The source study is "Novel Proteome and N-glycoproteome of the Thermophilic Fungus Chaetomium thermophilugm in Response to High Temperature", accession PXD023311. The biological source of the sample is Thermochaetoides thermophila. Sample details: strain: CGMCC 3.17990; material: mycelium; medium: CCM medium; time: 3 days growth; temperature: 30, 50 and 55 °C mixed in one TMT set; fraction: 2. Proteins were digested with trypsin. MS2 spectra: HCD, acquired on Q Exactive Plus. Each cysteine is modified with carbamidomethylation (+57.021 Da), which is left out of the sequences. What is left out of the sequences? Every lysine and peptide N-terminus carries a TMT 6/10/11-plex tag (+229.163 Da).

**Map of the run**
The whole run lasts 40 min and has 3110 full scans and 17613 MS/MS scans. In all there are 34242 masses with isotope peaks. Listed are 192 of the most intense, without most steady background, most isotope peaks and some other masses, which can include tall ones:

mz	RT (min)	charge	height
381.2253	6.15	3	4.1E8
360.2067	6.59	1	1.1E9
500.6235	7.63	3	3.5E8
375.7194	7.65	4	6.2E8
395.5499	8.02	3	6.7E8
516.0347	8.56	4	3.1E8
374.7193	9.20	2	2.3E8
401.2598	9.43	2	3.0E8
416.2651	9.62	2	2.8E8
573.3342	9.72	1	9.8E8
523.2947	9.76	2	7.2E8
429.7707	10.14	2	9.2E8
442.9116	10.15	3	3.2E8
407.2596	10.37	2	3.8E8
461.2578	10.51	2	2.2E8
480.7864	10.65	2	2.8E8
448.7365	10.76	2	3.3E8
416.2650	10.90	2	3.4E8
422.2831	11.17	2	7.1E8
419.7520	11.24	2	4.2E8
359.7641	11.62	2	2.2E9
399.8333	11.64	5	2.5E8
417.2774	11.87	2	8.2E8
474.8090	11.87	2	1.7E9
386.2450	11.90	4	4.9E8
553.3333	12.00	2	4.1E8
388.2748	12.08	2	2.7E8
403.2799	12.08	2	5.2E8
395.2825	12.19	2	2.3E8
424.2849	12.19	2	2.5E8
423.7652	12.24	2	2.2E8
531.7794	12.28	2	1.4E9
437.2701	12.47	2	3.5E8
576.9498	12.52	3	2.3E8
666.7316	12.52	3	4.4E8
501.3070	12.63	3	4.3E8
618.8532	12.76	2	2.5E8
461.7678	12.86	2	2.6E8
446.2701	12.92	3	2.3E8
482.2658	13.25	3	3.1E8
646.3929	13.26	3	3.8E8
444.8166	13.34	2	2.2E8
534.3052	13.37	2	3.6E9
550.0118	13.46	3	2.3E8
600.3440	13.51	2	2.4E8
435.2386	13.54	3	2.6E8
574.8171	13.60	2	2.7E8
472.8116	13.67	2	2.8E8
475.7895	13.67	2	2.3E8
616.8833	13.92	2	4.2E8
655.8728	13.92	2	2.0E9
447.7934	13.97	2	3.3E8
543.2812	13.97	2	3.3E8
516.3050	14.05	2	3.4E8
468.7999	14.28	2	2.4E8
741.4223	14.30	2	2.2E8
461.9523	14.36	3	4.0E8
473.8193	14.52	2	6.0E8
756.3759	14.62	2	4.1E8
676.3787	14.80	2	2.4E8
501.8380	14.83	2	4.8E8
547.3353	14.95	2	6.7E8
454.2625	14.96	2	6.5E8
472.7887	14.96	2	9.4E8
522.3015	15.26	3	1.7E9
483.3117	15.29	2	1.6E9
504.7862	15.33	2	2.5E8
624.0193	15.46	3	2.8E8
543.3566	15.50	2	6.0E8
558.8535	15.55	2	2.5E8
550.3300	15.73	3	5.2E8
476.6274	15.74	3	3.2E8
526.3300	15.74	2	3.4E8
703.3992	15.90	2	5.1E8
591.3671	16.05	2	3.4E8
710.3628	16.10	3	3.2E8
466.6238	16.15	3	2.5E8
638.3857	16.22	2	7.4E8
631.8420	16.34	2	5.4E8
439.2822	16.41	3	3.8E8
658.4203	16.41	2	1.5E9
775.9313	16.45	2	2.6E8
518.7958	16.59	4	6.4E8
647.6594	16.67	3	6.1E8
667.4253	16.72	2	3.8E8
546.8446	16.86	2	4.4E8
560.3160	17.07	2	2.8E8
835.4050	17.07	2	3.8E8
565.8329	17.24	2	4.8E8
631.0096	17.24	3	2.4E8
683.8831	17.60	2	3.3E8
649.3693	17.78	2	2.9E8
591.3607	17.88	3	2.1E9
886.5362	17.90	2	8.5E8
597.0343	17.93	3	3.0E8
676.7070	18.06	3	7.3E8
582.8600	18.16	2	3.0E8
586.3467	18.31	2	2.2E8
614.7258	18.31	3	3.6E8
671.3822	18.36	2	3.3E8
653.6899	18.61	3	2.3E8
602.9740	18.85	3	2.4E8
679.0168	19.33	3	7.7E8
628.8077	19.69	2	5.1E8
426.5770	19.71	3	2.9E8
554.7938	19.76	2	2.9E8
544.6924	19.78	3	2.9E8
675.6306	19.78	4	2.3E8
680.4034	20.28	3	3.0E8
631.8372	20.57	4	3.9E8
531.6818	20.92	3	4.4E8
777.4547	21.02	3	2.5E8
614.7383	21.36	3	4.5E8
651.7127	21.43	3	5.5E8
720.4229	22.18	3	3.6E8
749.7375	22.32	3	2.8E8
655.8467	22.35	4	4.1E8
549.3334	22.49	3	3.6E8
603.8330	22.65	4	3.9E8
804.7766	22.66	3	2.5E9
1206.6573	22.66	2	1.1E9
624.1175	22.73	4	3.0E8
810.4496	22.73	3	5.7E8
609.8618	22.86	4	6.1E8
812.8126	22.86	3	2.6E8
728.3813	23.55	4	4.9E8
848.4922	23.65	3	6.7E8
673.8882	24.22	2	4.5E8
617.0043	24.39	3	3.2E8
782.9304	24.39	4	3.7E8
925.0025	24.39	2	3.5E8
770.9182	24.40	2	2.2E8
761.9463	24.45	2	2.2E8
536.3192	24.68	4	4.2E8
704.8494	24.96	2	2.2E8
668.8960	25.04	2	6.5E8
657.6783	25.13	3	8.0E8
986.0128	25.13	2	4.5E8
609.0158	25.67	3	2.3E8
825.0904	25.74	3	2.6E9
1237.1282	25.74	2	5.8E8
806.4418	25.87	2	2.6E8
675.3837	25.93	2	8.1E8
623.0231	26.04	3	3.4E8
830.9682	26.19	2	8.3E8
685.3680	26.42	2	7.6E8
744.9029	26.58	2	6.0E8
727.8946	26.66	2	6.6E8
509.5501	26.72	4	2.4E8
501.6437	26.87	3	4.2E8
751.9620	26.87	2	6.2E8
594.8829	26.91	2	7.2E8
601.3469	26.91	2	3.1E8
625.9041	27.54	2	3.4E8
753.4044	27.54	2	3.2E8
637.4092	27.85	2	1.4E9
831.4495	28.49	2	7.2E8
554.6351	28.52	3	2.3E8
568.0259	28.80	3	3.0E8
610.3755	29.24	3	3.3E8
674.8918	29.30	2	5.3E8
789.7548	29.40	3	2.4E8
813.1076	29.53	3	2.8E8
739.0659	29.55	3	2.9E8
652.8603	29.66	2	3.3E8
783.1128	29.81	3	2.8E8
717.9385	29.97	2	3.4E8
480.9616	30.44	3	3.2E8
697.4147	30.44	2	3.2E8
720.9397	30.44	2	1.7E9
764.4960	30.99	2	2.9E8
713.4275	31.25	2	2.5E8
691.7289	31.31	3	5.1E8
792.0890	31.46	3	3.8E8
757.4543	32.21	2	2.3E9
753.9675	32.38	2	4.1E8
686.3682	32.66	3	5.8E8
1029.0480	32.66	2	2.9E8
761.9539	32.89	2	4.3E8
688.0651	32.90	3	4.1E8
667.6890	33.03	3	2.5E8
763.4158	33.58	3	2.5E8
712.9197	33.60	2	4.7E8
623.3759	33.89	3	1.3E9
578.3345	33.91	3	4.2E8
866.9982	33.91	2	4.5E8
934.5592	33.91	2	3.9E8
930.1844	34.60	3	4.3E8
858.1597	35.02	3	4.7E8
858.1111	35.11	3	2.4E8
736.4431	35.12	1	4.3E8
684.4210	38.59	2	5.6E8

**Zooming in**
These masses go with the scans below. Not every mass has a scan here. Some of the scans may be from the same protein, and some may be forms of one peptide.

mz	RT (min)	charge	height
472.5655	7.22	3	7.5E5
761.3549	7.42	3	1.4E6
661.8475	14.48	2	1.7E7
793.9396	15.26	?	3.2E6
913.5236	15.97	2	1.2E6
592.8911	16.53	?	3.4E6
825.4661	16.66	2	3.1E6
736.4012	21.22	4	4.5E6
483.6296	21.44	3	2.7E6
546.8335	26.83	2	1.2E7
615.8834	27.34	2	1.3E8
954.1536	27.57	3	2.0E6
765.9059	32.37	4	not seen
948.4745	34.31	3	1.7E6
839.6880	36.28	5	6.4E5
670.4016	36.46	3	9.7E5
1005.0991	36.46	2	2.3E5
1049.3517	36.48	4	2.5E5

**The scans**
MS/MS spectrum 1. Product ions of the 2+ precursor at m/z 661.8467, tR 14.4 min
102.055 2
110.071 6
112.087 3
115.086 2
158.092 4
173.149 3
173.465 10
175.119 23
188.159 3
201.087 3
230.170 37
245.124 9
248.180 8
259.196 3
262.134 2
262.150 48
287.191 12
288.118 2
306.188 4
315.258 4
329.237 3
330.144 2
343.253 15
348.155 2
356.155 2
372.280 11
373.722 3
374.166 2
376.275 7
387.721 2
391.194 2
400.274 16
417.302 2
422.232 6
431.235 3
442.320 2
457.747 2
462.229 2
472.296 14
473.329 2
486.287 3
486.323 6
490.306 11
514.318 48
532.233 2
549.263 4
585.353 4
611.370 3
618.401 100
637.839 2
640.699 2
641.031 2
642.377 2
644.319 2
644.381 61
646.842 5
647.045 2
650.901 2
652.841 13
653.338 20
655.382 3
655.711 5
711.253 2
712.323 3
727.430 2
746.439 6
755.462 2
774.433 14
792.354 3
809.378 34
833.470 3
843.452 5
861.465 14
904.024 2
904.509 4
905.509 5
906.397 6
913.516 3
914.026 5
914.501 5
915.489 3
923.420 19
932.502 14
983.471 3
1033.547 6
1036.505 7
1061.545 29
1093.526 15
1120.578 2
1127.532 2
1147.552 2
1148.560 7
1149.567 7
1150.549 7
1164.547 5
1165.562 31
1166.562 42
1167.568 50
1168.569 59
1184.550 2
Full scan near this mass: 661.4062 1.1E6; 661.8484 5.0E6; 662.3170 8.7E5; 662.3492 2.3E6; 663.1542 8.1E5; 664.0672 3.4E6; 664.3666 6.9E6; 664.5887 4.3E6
What each peak is: 175.119: y_1; 262.150: y_2; 391.194: y_3; 462.229: y_4; 549.263: y_5; 712.323: y_6; 809.378: y_7; 923.420: y_8; 1036.505: y_9; 287.191: b_1; 400.274: b_2; 514.318: b_3; 611.370: b_4; 774.433: b_5; 861.465: b_6; 932.502: b_7; 1061.545: b_8; 158.092: y_1-NH3; 245.124: y_2-NH3; 374.166: y_3-NH3; 532.233: y_5-NH3; 348.155: y_6-NH3++; 792.354: y_7-NH3; 906.397: y_8-NH3; 843.452: b_6-H2O; 259.196: a_1; 372.280: a_2; 486.323: a_3; 746.439: a_5; 833.470: a_6; 904.509: a_7; 1033.547: a_8; 652.841: prec-H2O++; 653.338: prec-NH3++; 288.118: int SAE; 102.055: Imm-E; 112.087: Imm-R-NH3; 230.170: cleaved tag; 905.509: a_7 13C
Match: GLNPYSAESR
ID confidence: 99%
Other contenders: none
Source protein: Uncharacterized protein (CTHT_0047130, G0S9T7, Chaetomium thermophilum)

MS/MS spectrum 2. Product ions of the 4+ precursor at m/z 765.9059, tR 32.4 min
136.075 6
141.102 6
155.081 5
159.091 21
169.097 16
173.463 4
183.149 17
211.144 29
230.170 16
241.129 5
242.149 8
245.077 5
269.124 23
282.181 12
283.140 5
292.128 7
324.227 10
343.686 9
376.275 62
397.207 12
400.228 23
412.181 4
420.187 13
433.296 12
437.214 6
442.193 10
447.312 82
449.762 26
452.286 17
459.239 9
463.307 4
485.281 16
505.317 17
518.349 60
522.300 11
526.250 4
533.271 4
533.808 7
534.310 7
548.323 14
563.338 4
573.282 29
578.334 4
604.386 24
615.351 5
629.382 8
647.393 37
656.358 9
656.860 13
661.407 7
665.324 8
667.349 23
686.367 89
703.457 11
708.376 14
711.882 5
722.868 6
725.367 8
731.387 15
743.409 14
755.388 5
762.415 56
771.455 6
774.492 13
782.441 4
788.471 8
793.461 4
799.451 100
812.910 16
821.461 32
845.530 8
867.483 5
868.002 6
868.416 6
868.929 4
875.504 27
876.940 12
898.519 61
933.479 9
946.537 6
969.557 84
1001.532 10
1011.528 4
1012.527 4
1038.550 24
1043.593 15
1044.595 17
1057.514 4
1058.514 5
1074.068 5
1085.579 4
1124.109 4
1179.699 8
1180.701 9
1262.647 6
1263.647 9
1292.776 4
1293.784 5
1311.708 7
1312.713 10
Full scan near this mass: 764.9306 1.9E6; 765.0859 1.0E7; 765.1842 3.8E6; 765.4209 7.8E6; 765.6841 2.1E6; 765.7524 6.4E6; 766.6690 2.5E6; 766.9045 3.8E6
What each peak is: nothing assigned
Match: unidentified

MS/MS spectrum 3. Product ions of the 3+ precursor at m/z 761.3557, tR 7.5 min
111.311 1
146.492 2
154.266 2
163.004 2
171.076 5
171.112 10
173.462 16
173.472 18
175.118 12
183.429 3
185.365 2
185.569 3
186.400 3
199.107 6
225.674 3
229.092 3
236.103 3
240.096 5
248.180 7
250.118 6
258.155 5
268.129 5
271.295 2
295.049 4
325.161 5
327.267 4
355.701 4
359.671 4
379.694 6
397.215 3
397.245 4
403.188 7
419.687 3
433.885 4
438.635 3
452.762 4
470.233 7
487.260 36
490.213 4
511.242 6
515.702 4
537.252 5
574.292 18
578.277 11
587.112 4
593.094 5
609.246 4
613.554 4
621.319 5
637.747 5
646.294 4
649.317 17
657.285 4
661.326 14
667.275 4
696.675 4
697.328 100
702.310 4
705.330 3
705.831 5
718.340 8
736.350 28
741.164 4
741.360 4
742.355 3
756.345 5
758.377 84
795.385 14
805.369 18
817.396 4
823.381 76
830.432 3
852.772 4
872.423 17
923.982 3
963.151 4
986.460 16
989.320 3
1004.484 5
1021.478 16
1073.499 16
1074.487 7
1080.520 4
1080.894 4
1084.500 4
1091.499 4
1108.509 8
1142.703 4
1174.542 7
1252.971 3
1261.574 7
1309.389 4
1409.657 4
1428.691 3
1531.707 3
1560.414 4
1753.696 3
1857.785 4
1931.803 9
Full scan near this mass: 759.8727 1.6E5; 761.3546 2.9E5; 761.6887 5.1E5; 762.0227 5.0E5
What each peak is: 175.118: y_1; 487.260: y_4; 574.292: y_5; 661.326: y_6; 758.377: y_7; 379.694: y_7++; 872.423: y_8; 986.460: y_9; 1073.499: y_10; 537.252: y_10++; 1174.542: y_11; 1261.574: y_12; 578.277: b_3; 649.317: b_4; 736.350: b_5; 823.381: b_6; 1021.478: b_8; 1108.509: b_9; 470.233: y_4-NH3; 718.340: b_5-H2O; 805.369: b_6-H2O; 621.319: a_4; 795.385: a_6; 1080.520: a_9; 171.112: int PT-CO; 199.107: int PT; 229.092: int NN
Match: STCASSPTSTSNNPSSPSQR
ID confidence: 99%
Other contenders: none
Source protein: DUF676 domain-containing protein (CTHT_0033670, G0S5U7, Chaetomium thermophilum)

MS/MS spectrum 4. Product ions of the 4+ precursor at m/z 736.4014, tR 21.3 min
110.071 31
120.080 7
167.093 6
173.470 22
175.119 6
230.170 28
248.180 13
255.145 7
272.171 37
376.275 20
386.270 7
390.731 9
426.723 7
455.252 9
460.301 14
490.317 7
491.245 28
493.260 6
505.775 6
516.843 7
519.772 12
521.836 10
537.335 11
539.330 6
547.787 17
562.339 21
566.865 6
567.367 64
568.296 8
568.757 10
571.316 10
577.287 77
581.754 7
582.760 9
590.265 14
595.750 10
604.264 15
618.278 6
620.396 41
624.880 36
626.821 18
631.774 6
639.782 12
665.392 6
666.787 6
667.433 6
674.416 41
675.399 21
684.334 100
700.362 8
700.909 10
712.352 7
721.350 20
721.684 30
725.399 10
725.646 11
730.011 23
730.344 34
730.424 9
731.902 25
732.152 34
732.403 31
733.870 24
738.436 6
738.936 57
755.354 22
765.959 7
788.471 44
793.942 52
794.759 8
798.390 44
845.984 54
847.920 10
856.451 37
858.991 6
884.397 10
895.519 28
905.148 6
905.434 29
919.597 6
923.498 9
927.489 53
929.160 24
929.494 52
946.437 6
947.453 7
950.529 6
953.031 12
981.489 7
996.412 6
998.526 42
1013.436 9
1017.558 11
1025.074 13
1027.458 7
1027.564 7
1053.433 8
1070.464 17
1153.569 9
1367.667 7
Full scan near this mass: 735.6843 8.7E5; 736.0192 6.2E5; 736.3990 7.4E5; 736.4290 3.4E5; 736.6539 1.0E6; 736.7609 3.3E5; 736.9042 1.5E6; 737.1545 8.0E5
What each peak is: 376.275: y_1; 562.339: y_3; 919.597: y_4; 460.301: y_4++; 516.843: y_5++; 567.367: y_6++; 624.880: y_7++; 674.416: y_8++; 738.936: y_9++; 788.471: y_10++; 845.984: y_11++; 895.519: y_12++; 953.031: y_13++; 1017.558: y_14++; 386.270: b_1; 390.731: b_5++; 455.252: b_6++; 519.772: b_7++; 1153.569: b_8; 577.287: b_8++; 626.821: b_9++; 1367.667: b_10; 684.334: b_10++; 733.870: b_11++; 798.390: b_12++; 847.920: b_13++; 905.434: b_14++; 856.451: b_19+++; 730.424: y_9-NH3++; 537.335: b_3-NH3; 947.453: b_15-NH3++; 731.902: prec-H2O++++; 732.152: prec-NH3++++; 230.170: cleaved tag; 732.403: prec-NH3++++ 13C
Match: RPAPEEEDVDVEVDTIKGEK
ID confidence: 99%
Other contenders: none
Source protein: LYR family protein (CTHT_0012300, G0S145, Chaetomium thermophilum)

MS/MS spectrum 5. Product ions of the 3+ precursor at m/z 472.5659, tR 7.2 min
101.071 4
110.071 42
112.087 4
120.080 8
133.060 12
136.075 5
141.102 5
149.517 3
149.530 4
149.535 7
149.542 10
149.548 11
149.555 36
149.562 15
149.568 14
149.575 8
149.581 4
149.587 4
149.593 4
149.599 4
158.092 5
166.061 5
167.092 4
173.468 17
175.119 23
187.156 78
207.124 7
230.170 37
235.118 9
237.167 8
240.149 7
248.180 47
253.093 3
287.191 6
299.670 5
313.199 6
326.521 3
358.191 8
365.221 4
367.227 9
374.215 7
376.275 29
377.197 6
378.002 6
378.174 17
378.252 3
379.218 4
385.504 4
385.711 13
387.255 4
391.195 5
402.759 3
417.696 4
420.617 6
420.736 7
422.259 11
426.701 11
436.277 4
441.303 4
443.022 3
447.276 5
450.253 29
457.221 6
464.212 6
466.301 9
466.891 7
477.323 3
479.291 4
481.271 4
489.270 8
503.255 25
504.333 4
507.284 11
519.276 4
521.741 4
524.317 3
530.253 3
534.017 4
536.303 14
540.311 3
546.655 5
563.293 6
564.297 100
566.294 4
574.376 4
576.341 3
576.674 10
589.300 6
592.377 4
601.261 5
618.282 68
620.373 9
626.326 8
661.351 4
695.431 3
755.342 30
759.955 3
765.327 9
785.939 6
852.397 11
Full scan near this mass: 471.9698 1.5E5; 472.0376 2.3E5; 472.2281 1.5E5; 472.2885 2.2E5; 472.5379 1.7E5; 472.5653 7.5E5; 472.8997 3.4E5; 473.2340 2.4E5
What each peak is: 175.119: y_1; 374.215: y_3; 503.255: y_4; 618.282: y_5; 755.342: y_6; 378.174: y_6++; 852.397: y_7; 426.701: y_7++; 287.191: b_1; 450.253: b_2; 564.297: b_3; 661.351: b_4; 457.221: b_6++; 521.741: b_7++; 158.092: y_1-NH3; 601.261: y_5-NH3; 417.696: y_7-H2O++; 391.195: b_5-NH3++; 422.259: a_2; 536.303: a_3; 466.891: prec-NH3+++; 101.071: Imm-Q; 110.071: Imm-H; 112.087: Imm-R-NH3; 136.075: Imm-Y; 230.170: cleaved tag
Match: GYNPHDEQAR
ID confidence: 99%
Other contenders: none
Source protein: Spindle pole body component (CTHT_0029590, G0S8E4, Chaetomium thermophilum)

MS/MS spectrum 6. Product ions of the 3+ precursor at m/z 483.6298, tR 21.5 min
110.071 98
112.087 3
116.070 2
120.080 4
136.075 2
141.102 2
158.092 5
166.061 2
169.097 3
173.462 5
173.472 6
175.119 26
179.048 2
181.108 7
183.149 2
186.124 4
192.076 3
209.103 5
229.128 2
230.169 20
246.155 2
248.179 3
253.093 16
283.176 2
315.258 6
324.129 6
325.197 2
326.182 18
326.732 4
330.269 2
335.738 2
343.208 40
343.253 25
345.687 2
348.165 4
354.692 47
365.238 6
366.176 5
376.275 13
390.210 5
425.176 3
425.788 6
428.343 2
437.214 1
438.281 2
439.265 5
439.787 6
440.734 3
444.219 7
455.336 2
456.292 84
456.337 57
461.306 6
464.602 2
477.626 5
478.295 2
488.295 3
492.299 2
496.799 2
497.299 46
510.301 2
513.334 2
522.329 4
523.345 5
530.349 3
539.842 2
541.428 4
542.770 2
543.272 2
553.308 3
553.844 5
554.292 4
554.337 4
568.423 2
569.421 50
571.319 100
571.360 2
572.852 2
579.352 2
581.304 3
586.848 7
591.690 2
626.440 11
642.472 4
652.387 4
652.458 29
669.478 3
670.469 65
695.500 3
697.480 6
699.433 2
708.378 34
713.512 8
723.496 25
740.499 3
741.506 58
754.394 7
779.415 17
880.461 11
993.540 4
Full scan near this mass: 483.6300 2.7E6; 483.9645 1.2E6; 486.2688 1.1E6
What each peak is: 175.119: y_1; 246.155: y_2; 343.208: y_3; 456.292: y_4; 571.319: y_5; 708.378: y_6; 354.692: y_6++; 779.415: y_7; 390.210: y_7++; 880.461: y_8; 440.734: y_8++; 993.540: y_9; 343.253: b_1; 456.337: b_2; 569.421: b_3; 670.469: b_4; 741.506: b_5; 439.787: b_6++; 497.299: b_7++; 553.844: b_8++; 158.092: y_1-NH3; 229.128: y_2-NH3; 325.197: y_3-H2O; 326.182: y_3-NH3; 438.281: y_4-H2O; 439.265: y_4-NH3; 553.308: y_5-H2O; 554.292: y_5-NH3; 345.687: y_6-H2O++; 652.458: b_4-H2O; 723.496: b_5-H2O; 488.295: b_7-H2O++; 315.258: a_1; 428.343: a_2; 541.428: a_3; 642.472: a_4; 713.512: a_5; 477.626: prec-H2O+++; 141.102: int PA-CO; 169.097: int PA; 181.108: int AH-CO; 209.103: int AH; 253.093: int HD; 324.129: int AHD; 366.176: int HDL; 425.176: int TAHD; 437.214: int AHDL; 110.071: Imm-H; 112.087: Imm-R-NH3; 230.169: cleaved tag
Match: LLLTAHDLPAR
ID confidence: 99%
Other contenders: none
Source protein: Spindle pole body component (CTHT_0029590, G0S8E4, Chaetomium thermophilum)

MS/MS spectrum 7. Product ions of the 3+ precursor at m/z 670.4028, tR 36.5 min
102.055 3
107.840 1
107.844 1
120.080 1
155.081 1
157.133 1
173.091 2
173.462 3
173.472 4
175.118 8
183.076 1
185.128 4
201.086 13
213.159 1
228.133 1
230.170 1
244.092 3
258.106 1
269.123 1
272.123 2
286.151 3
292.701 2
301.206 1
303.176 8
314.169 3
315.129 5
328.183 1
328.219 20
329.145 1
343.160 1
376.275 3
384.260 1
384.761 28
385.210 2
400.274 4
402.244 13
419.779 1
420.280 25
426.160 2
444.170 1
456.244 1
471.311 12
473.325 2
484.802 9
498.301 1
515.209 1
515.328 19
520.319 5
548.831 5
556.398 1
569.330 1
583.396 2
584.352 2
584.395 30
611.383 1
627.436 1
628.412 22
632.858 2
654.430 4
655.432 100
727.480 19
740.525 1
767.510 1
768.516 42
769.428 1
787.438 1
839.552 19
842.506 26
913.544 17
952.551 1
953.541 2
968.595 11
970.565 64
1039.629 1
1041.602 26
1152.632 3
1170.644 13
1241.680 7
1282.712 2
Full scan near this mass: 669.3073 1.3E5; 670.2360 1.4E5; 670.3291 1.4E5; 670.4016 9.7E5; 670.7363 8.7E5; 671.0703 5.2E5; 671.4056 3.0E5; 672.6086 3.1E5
What each peak is: 175.118: y_1; 303.176: y_2; 402.244: y_3; 515.328: y_4; 628.412: y_5; 727.480: y_6; 842.506: y_7; 913.544: y_8; 970.565: y_9; 1041.602: y_10; 1170.644: y_11; 1241.680: y_12; 301.206: b_1; 400.274: b_2; 471.311: b_3; 584.395: b_4; 655.432: b_5; 768.516: b_6; 839.552: b_7; 968.595: b_8; 1039.629: b_9; 1282.712: b_12; 286.151: y_2-NH3; 498.301: y_4-NH3; 611.383: y_5-NH3; 952.551: y_9-H2O; 953.541: y_9-NH3; 1152.632: y_11-H2O; 556.398: a_4; 627.436: a_5; 740.525: a_6; 157.133: int AI-CO; 173.091: int AE-CO; 183.076: int AE-H2O; 185.128: int AI; 201.086: int AE; 213.159: int VL; 228.133: int VQ; 244.092: int GAD; 258.106: int EAG; 272.123: int AEA; 314.169: int LAE; 315.129: int AGAD; 328.183: int DVL; 329.145: int AEAG; 343.160: int GADV; 102.055: Imm-E; 230.170: cleaved tag
Match: AVAIALAEAGADVLLVQR
ID confidence: 99%
Other contenders: none
Source protein: 2-deoxy-D-gluconate 3-dehydrogenase-like protein (CTHT_0011470, G0S0W4, Chaetomium thermophilum)

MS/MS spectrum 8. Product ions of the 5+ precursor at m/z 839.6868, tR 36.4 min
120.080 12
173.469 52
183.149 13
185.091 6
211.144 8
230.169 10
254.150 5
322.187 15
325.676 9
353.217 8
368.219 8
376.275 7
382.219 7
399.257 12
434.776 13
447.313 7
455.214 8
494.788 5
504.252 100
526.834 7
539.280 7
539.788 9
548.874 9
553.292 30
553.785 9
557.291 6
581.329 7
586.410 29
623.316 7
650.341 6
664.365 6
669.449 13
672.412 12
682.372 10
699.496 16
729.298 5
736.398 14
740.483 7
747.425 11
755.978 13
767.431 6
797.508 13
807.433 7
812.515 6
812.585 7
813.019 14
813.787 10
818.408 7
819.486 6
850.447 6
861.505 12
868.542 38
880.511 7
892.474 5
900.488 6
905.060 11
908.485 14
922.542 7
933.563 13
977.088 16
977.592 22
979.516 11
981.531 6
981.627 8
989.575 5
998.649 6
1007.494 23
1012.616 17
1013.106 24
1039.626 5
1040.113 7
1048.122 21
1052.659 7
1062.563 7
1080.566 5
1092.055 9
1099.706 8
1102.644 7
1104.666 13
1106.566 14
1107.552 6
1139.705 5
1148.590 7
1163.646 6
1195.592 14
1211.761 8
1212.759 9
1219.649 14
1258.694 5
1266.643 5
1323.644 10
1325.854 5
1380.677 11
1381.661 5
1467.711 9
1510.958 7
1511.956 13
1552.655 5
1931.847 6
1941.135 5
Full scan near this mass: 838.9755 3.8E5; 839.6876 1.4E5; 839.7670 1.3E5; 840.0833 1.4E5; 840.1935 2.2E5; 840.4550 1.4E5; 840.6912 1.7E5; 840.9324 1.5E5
What each peak is: 548.874: y_8++; 1211.761: y_9; 1510.958: y_12; 755.978: y_12++; 812.515: y_13++; 905.060: y_15++; 933.563: y_16++; 977.088: y_17++; 1012.616: y_18++; 1048.122: y_19++; 1104.666: y_20++; 553.292: b_3; 650.341: b_4; 325.676: b_4++; 382.219: b_5++; 892.474: b_6; 1007.494: b_7; 504.252: b_7++; 1106.566: b_8; 553.785: b_8++; 1219.649: b_9; 807.433: b_13++; 399.257: int TLLA; 455.214: int DPIE; 557.291: int PSGTTL; 230.169: cleaved tag; 813.019: y_13++ 13C; 977.592: y_17++ 13C; 1212.759: y_9 13C; 1511.956: y_12 13C
Match: HADPIEDVLPLPSGTTLLAASGNAISVLDLVAAKPLR isolated at M+1
ID confidence: 99%
Other contenders: none
Source protein: U3 small nucleolar RNA-associated protein 15 C-terminal domain-containing protein (CTHT_0063870, G0SEI5, Chaetomium thermophilum)

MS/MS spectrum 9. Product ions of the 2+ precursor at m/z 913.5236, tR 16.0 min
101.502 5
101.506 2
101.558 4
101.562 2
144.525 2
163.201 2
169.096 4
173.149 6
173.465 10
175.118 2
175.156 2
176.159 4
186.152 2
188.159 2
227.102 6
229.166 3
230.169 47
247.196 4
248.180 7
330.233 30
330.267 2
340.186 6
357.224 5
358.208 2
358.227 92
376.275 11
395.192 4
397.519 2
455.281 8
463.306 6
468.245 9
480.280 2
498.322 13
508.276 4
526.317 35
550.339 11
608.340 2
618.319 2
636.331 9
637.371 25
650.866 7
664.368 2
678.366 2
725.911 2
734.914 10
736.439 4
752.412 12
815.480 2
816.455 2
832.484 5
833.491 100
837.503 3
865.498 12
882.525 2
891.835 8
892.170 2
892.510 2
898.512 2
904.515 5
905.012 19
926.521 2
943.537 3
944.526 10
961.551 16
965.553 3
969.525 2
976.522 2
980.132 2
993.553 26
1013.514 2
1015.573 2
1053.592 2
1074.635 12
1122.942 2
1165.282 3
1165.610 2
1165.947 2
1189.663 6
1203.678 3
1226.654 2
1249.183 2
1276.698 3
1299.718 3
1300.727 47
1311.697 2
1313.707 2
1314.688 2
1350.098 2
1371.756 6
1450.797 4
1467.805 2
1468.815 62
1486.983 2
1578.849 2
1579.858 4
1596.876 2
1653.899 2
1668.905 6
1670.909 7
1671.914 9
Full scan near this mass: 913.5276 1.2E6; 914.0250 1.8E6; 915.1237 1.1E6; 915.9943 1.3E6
What each peak is: 376.275: y_1; 463.306: y_2; 550.339: y_3; 637.371: y_4; 736.439: y_5; 833.491: y_6; 961.551: y_7; 1074.635: y_8; 1203.678: y_9; 1300.727: y_10; 650.866: y_10++; 1371.756: y_11; 1468.815: y_12; 734.914: y_12++; 358.227: b_1; 455.281: b_2; 526.317: b_3; 752.412: b_5; 865.498: b_6; 993.553: b_7; 1189.663: b_9; 1276.698: b_10; 815.480: y_6-H2O; 816.455: y_6-NH3; 943.537: y_7-H2O; 944.526: y_7-NH3; 725.911: y_12-H2O++; 976.522: b_7-NH3; 330.233: a_1; 498.322: a_3; 837.503: a_6; 965.553: a_7; 904.515: prec-H2O++; 905.012: prec-NH3++; 169.096: int PA; 227.102: int PE; 340.186: int PEL; 395.192: int PAPE; 468.245: int PELQ; 508.276: int PAPEL; 636.331: int PAPELQ; 664.368: int PELQPV; 230.169: cleaved tag
Match: QPAPELQPVSSSK
ID confidence: 99%
Other contenders: none
Source protein: Putative pre-mRNA polyadenylation factor (CTHT_0031970, G0S4X1, Chaetomium thermophilum)

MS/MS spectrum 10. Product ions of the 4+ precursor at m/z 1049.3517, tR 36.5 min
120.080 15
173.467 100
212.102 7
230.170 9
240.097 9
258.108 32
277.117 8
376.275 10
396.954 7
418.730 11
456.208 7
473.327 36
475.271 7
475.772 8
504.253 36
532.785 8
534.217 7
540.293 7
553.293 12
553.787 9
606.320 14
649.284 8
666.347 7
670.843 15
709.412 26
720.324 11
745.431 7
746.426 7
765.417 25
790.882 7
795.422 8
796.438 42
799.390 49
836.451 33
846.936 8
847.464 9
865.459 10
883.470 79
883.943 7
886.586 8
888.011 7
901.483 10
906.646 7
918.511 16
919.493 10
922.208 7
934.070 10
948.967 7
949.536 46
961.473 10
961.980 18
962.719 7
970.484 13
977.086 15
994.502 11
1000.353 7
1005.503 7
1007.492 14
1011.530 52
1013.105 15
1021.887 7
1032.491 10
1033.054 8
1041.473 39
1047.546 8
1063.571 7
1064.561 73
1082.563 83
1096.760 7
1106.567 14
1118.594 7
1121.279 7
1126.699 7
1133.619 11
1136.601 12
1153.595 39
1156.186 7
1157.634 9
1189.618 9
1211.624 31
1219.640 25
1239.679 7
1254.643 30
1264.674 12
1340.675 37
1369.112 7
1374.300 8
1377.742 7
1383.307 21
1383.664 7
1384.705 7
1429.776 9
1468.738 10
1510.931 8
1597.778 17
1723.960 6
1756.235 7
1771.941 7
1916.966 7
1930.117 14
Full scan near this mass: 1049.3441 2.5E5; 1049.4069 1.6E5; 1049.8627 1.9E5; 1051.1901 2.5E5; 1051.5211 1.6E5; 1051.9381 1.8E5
What each peak is: 977.086: y_17++; 922.208: y_26+++; 553.293: b_3; 1007.492: b_7; 504.253: b_7++; 1106.567: b_8; 553.787: b_8++; 1219.640: b_9; 1429.776: b_11; 1771.941: b_15; 1374.300: y_26-NH3++; 230.170: cleaved tag
Match: HADPIEDVLPLPSGTTLLAASGNAISVLDLVAAKPLR isolated at M+1
ID confidence: 40%
Other contenders: HADPIEDVLPLPSGTTLLAASGN[Deamidated]AISVLDLVAAKPLR [20%]
The 1 Da shift has two readings: isotope or deamidation.
Source protein: U3 small nucleolar RNA-associated protein 15 C-terminal domain-containing protein (CTHT_0063870, G0SEI5, Chaetomium thermophilum), if the peptide is right

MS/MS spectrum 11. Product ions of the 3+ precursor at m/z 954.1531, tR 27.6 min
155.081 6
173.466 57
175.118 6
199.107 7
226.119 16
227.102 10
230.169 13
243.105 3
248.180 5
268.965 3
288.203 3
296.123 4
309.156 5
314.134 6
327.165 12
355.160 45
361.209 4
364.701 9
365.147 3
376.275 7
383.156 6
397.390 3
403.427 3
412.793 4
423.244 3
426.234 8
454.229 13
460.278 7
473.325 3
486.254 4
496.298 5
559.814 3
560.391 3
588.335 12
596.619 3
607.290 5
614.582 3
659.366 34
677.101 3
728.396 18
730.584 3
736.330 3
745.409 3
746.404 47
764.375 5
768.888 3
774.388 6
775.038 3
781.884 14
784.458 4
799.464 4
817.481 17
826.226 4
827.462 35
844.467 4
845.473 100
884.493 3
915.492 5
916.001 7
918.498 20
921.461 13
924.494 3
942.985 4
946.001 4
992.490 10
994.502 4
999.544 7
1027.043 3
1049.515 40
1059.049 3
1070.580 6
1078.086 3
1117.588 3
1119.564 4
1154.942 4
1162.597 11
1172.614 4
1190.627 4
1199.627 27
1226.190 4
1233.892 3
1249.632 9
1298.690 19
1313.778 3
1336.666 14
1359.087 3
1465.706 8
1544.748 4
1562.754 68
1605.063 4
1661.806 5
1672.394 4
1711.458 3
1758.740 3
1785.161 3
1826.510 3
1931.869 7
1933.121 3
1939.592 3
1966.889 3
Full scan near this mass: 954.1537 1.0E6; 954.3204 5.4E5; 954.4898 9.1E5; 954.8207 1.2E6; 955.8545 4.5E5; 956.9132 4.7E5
What each peak is: 175.118: y_1; 288.203: y_2; 496.298: y_4; 774.388: y_6; 921.461: y_7; 992.490: y_8; 1049.515: y_9; 1162.597: y_10; 1249.632: y_11; 1336.666: y_12; 1465.706: y_13; 1562.754: y_14; 781.884: y_14++; 1661.806: y_15; 361.209: b_1; 460.278: b_2; 588.335: b_3; 659.366: b_4; 746.404: b_5; 845.473: b_6; 999.544: b_8; 1070.580: b_9; 1199.627: b_10; 1298.690: b_11; 1544.748: y_14-H2O; 728.396: b_5-H2O; 827.462: b_6-H2O; 817.481: a_6; 155.081: int PG; 199.107: int PE-CO; 226.119: int PGA; 227.102: int PE; 296.123: int PES-H2O; 314.134: int PES; 355.160: int PGAE; 454.229: int PGAEV; 230.169: cleaved tag
Match: MVQASVPGAEVPESSLGAFDYAHLR
ID confidence: 99%
Other contenders: none
Source protein: Putative transcription factor (CTHT_0036900, G0S7M9, Chaetomium thermophilum)

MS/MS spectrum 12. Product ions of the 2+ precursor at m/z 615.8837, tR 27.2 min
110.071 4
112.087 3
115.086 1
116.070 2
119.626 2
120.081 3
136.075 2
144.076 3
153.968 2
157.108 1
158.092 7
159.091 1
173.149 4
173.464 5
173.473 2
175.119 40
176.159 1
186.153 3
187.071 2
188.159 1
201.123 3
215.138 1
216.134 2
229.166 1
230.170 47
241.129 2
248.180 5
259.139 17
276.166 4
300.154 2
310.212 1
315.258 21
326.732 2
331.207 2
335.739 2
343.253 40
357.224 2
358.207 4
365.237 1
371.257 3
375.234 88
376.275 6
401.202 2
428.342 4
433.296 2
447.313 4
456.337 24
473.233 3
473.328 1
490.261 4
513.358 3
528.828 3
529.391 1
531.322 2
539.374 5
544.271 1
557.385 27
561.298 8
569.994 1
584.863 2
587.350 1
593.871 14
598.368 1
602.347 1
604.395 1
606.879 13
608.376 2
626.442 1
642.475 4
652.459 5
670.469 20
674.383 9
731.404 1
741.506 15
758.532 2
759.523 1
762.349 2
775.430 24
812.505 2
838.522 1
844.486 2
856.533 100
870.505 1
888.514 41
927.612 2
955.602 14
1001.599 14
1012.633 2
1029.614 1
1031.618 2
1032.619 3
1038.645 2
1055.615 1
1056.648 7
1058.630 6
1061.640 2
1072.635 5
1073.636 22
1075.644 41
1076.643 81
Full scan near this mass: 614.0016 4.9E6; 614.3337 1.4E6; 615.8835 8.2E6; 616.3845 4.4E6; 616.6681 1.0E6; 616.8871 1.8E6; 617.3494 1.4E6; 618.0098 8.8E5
What each peak is: 175.119: y_1; 276.166: y_2; 375.234: y_3; 490.261: y_4; 561.298: y_5; 674.383: y_6; 775.430: y_7; 888.514: y_8; 343.253: b_1; 456.337: b_2; 557.385: b_3; 670.469: b_4; 741.506: b_5; 856.533: b_6; 955.602: b_7; 1056.648: b_8; 157.108: y_1-H2O; 158.092: y_1-NH3; 259.139: y_2-NH3; 357.224: y_3-H2O; 358.207: y_3-NH3; 473.233: y_4-NH3; 544.271: y_5-NH3; 870.505: y_8-H2O; 539.374: b_3-H2O; 652.459: b_4-H2O; 838.522: b_6-H2O; 1038.645: b_8-H2O; 315.258: a_1; 428.342: a_2; 529.391: a_3; 642.475: a_4; 927.612: a_7; 606.879: prec-H2O++; 187.071: int AD; 201.123: int VT; 215.138: int LT; 300.154: int IAD; 401.202: int TIAD; 112.087: Imm-R-NH3; 230.170: cleaved tag
Match: LLTIADVTR
ID confidence: 99%
Other contenders: none
Source protein: Phenol 2-monooxygenase-like protein (CTHT_0016100, G0S261, Chaetomium thermophilum)

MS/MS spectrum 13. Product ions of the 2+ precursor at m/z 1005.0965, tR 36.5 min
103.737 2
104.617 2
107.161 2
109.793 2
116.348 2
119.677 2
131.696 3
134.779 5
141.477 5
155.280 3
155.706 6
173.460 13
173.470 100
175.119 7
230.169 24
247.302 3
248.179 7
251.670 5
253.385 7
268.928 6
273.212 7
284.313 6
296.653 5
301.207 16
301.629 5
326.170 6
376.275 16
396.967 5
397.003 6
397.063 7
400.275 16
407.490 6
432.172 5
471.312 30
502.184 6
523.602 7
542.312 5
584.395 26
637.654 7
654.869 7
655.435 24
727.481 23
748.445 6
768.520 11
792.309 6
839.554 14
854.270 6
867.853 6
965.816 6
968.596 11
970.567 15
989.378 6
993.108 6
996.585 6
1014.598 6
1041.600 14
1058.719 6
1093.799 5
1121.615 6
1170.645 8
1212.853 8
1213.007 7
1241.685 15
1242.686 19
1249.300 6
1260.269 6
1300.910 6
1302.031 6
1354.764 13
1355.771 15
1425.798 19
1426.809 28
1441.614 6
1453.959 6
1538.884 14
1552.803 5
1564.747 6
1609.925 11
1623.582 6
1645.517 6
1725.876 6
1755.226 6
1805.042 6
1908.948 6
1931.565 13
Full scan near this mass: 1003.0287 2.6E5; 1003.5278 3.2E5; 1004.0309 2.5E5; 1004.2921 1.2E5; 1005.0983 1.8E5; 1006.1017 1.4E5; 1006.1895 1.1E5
Same neutral mass as scan 7, in a different charge state and at about the same time. Recurring here: scan 7's b_7, b_8, y_1, y_6, y_9, y_10, y_11 and y_12.
What each peak is: 175.119: y_1; 727.481: y_6; 970.567: y_9; 1041.600: y_10; 1170.645: y_11; 1241.685: y_12; 1354.764: y_13; 1425.798: y_14; 1538.884: y_15; 1609.925: y_16; 301.207: b_1; 400.275: b_2; 471.312: b_3; 584.395: b_4; 655.435: b_5; 768.520: b_6; 839.554: b_7; 968.596: b_8; 273.212: a_1; 996.585: prec-NH3++; 230.169: cleaved tag; 1242.686: y_12 13C; 1355.771: y_13 13C; 1426.809: y_14 13C
Match: AVAIALAEAGADVLLVQR
ID confidence: 99%
Other contenders: none
Source protein: 2-deoxy-D-gluconate 3-dehydrogenase-like protein (CTHT_0011470, G0S0W4, Chaetomium thermophilum)

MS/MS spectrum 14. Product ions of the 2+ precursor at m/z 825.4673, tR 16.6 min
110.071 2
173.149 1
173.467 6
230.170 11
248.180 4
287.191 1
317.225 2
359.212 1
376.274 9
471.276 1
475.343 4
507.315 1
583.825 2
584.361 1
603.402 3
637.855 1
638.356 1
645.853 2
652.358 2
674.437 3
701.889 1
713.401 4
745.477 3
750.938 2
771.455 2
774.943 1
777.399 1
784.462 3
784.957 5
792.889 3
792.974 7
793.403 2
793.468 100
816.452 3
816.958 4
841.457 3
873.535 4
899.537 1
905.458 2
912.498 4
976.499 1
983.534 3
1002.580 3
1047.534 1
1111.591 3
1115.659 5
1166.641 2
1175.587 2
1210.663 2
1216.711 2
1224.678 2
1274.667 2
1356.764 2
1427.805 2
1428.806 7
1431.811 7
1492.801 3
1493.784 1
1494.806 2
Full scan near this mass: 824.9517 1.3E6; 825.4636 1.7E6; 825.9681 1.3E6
What each peak is: 376.274: y_1; 475.343: y_2; 603.402: y_3; 674.437: y_4; 745.477: y_5; 873.535: y_6; 1002.580: y_7; 1115.659: y_8; 1216.711: y_9; 287.191: b_1; 777.399: b_5; 905.458: b_6; 976.499: b_7; 1047.534: b_8; 1175.587: b_9; 1274.667: b_10; 471.276: b_3-CH4SO; 584.361: b_4-CH4SO; 713.401: b_5-CH4SO; 841.457: b_6-CH4SO; 912.498: b_7-CH4SO; 983.534: b_8-CH4SO; 1111.591: b_9-CH4SO; 1210.663: b_10-CH4SO; 793.468: prec-CH4SO++; 816.452: prec-H2O++; 816.958: prec-NH3++; 230.170: cleaved tag
Match: GM[Oxidation]TLEQAAQVK
ID confidence: 99%
Other contenders: none
Source protein: Iron-sulfur cluster assembly protein (CTHT_0047420, G0S9W5, Chaetomium thermophilum)

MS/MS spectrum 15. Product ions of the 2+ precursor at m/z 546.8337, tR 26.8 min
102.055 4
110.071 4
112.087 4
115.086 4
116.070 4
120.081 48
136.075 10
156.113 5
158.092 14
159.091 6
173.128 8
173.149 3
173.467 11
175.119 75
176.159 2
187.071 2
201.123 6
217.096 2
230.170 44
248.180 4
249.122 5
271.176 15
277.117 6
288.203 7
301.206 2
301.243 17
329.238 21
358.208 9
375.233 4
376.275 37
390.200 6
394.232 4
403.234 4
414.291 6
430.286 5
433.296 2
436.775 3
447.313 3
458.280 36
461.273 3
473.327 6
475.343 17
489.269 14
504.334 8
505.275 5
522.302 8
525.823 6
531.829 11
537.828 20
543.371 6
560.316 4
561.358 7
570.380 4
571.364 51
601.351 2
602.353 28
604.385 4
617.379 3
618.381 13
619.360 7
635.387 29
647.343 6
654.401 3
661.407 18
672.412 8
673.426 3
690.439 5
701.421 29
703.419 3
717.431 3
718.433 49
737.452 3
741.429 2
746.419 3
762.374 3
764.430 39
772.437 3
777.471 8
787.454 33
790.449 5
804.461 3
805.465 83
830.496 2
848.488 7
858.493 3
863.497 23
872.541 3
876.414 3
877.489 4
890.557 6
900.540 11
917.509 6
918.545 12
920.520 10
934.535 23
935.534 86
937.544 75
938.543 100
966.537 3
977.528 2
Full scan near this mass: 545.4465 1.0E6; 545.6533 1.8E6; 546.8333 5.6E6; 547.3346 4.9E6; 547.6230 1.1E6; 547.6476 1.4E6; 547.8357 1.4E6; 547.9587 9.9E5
What each peak is: 175.119: y_1; 288.203: y_2; 375.233: y_3; 522.302: y_4; 635.387: y_5; 764.430: y_6; 329.238: b_1; 458.280: b_2; 571.364: b_3; 718.433: b_4; 805.465: b_5; 918.545: b_6; 158.092: y_1-NH3; 271.176: y_2-NH3; 358.208: y_3-NH3; 505.275: y_4-NH3; 617.379: y_5-H2O; 746.419: y_6-H2O; 787.454: b_5-H2O; 900.540: b_6-H2O; 301.243: a_1; 430.286: a_2; 543.371: a_3; 690.439: a_4; 777.471: a_5; 890.557: a_6; 537.828: prec-H2O++; 173.128: int SI-CO; 201.123: int SI; 390.200: int EIF; 461.273: int IFSI; 102.055: Imm-E; 112.087: Imm-R-NH3; 120.081: Imm-F; 230.170: cleaved tag
Match: VEIFSIR
ID confidence: 99%
Other contenders: none
Source protein: U3 small nucleolar RNA-associated protein 15 C-terminal domain-containing protein (CTHT_0063870, G0SEI5, Chaetomium thermophilum)

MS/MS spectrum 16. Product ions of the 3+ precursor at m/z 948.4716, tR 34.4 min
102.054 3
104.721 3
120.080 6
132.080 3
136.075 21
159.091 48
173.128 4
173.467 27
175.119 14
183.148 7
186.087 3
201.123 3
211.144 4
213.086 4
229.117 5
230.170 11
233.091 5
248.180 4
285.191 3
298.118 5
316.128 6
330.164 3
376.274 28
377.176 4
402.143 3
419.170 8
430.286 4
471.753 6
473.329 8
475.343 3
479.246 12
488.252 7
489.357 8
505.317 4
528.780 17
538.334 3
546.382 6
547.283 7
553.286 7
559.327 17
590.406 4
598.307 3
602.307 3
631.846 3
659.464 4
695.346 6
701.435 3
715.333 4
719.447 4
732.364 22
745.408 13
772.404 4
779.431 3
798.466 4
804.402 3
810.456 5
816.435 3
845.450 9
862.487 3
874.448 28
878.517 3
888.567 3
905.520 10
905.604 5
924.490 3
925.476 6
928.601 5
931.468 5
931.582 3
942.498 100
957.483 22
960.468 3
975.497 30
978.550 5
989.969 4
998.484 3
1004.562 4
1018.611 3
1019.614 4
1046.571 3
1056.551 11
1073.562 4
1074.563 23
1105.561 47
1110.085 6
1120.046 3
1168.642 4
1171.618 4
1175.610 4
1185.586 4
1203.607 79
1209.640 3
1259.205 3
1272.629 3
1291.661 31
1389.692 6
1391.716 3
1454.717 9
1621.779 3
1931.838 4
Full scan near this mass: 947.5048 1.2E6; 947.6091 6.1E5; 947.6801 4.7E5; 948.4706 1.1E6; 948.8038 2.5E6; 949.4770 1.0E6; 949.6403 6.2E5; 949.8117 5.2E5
What each peak is: 175.119: y_1; 377.176: y_3; 547.283: y_5; 732.364: y_7; 845.450: y_8; 942.498: y_9; 471.753: y_9++; 1105.561: y_10; 553.286: y_10++; 1291.661: y_12; 1454.717: y_13; 430.286: b_2; 559.327: b_3; 745.408: b_4; 874.448: b_5; 975.497: b_6; 1074.563: b_7; 1203.607: b_8; 1389.692: b_9; 715.333: y_7-NH3; 924.490: y_9-H2O; 925.476: y_9-NH3; 957.483: b_6-H2O; 1056.551: b_7-H2O; 1185.586: b_8-H2O; 1621.779: b_11-H2O; 1046.571: a_7; 1175.610: a_8; 173.128: int TV-CO; 183.148: int PI-CO; 186.087: int GQ; 201.123: int TV; 211.144: int PI; 229.117: int VE; 298.118: int EW-H2O; 316.128: int EW; 330.164: int ETV; 102.054: Imm-E; 136.075: Imm-Y; 159.091: Imm-W; 230.170: cleaved tag
Match: SIEWETVEWYSVYPIGQGISDR
ID confidence: 99%
Other contenders: none
Source protein: Phenol 2-monooxygenase-like protein (CTHT_0016100, G0S261, Chaetomium thermophilum)

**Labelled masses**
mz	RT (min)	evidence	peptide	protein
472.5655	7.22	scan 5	GYNPHDEQAR	Spindle pole body component (G0S8E4)
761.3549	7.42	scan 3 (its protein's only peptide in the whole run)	STCASSPTSTSNNPSSPSQR	DUF676 domain-containing protein (G0S5U7) (rests on one peptide)
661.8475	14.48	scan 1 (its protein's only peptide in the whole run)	GLNPYSAESR	Uncharacterized protein (G0S9T7) (rests on one peptide)
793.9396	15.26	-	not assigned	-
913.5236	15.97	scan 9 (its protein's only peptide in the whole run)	QPAPELQPVSSSK	Putative pre-mRNA polyadenylation factor (G0S4X1) (rests on one peptide)
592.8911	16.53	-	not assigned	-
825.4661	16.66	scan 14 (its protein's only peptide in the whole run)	GM[Oxidation]TLEQAAQVK	Iron-sulfur cluster assembly protein (G0S9W5) (rests on one peptide)
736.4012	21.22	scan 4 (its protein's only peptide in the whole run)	RPAPEEEDVDVEVDTIKGEK	LYR family protein (G0S145) (rests on one peptide)
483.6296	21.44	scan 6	LLLTAHDLPAR	Spindle pole body component (G0S8E4)
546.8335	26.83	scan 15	VEIFSIR	U3 small nucleolar RNA-associated protein 15 C-terminal domain-containing protein (G0SEI5)
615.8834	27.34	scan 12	LLTIADVTR	Phenol 2-monooxygenase-like protein (G0S261)
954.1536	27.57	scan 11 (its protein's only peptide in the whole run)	MVQASVPGAEVPESSLGAFDYAHLR	Putative transcription factor (G0S7M9) (rests on one peptide)
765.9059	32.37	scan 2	not assigned	-
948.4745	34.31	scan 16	SIEWETVEWYSVYPIGQGISDR	Phenol 2-monooxygenase-like protein (G0S261)
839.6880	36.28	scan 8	HADPIEDVLPLPSGTTLLAASGNAISVLDLVAAKPLR isolated at M+1	U3 small nucleolar RNA-associated protein 15 C-terminal domain-containing protein (G0SEI5)
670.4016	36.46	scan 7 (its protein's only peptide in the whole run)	AVAIALAEAGADVLLVQR	2-deoxy-D-gluconate 3-dehydrogenase-like protein (G0S0W4) (rests on one peptide)
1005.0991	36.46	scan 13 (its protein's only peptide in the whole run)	AVAIALAEAGADVLLVQR	2-deoxy-D-gluconate 3-dehydrogenase-like protein (G0S0W4) (rests on one peptide)
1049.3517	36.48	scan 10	HADPIEDVLPLPSGTTLLAASGNAISVLDLVAAKPLR isolated at M+1 (only a guess)	U3 small nucleolar RNA-associated protein 15 C-terminal domain-containing protein (G0SEI5), if the peptide is right

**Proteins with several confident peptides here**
- Scans 5 and 6: 2 peptides of Spindle pole body component (CTHT_0029590, G0S8E4, Chaetomium thermophilum). These scans cover residues 269-278 and 586-596 of its 1041 residues.
- Scans 8 and 15: 2 peptides of U3 small nucleolar RNA-associated protein 15 C-terminal domain-containing protein (CTHT_0063870, G0SEI5, Chaetomium thermophilum). These scans cover residues 81-87 and 231-267 of its 557 residues. Scan 10 may belong here too.
- Scans 12 and 16: 2 peptides of Phenol 2-monooxygenase-like protein (CTHT_0016100, G0S261, Chaetomium thermophilum). These scans cover residues 287-308 and 466-474 of its 651 residues.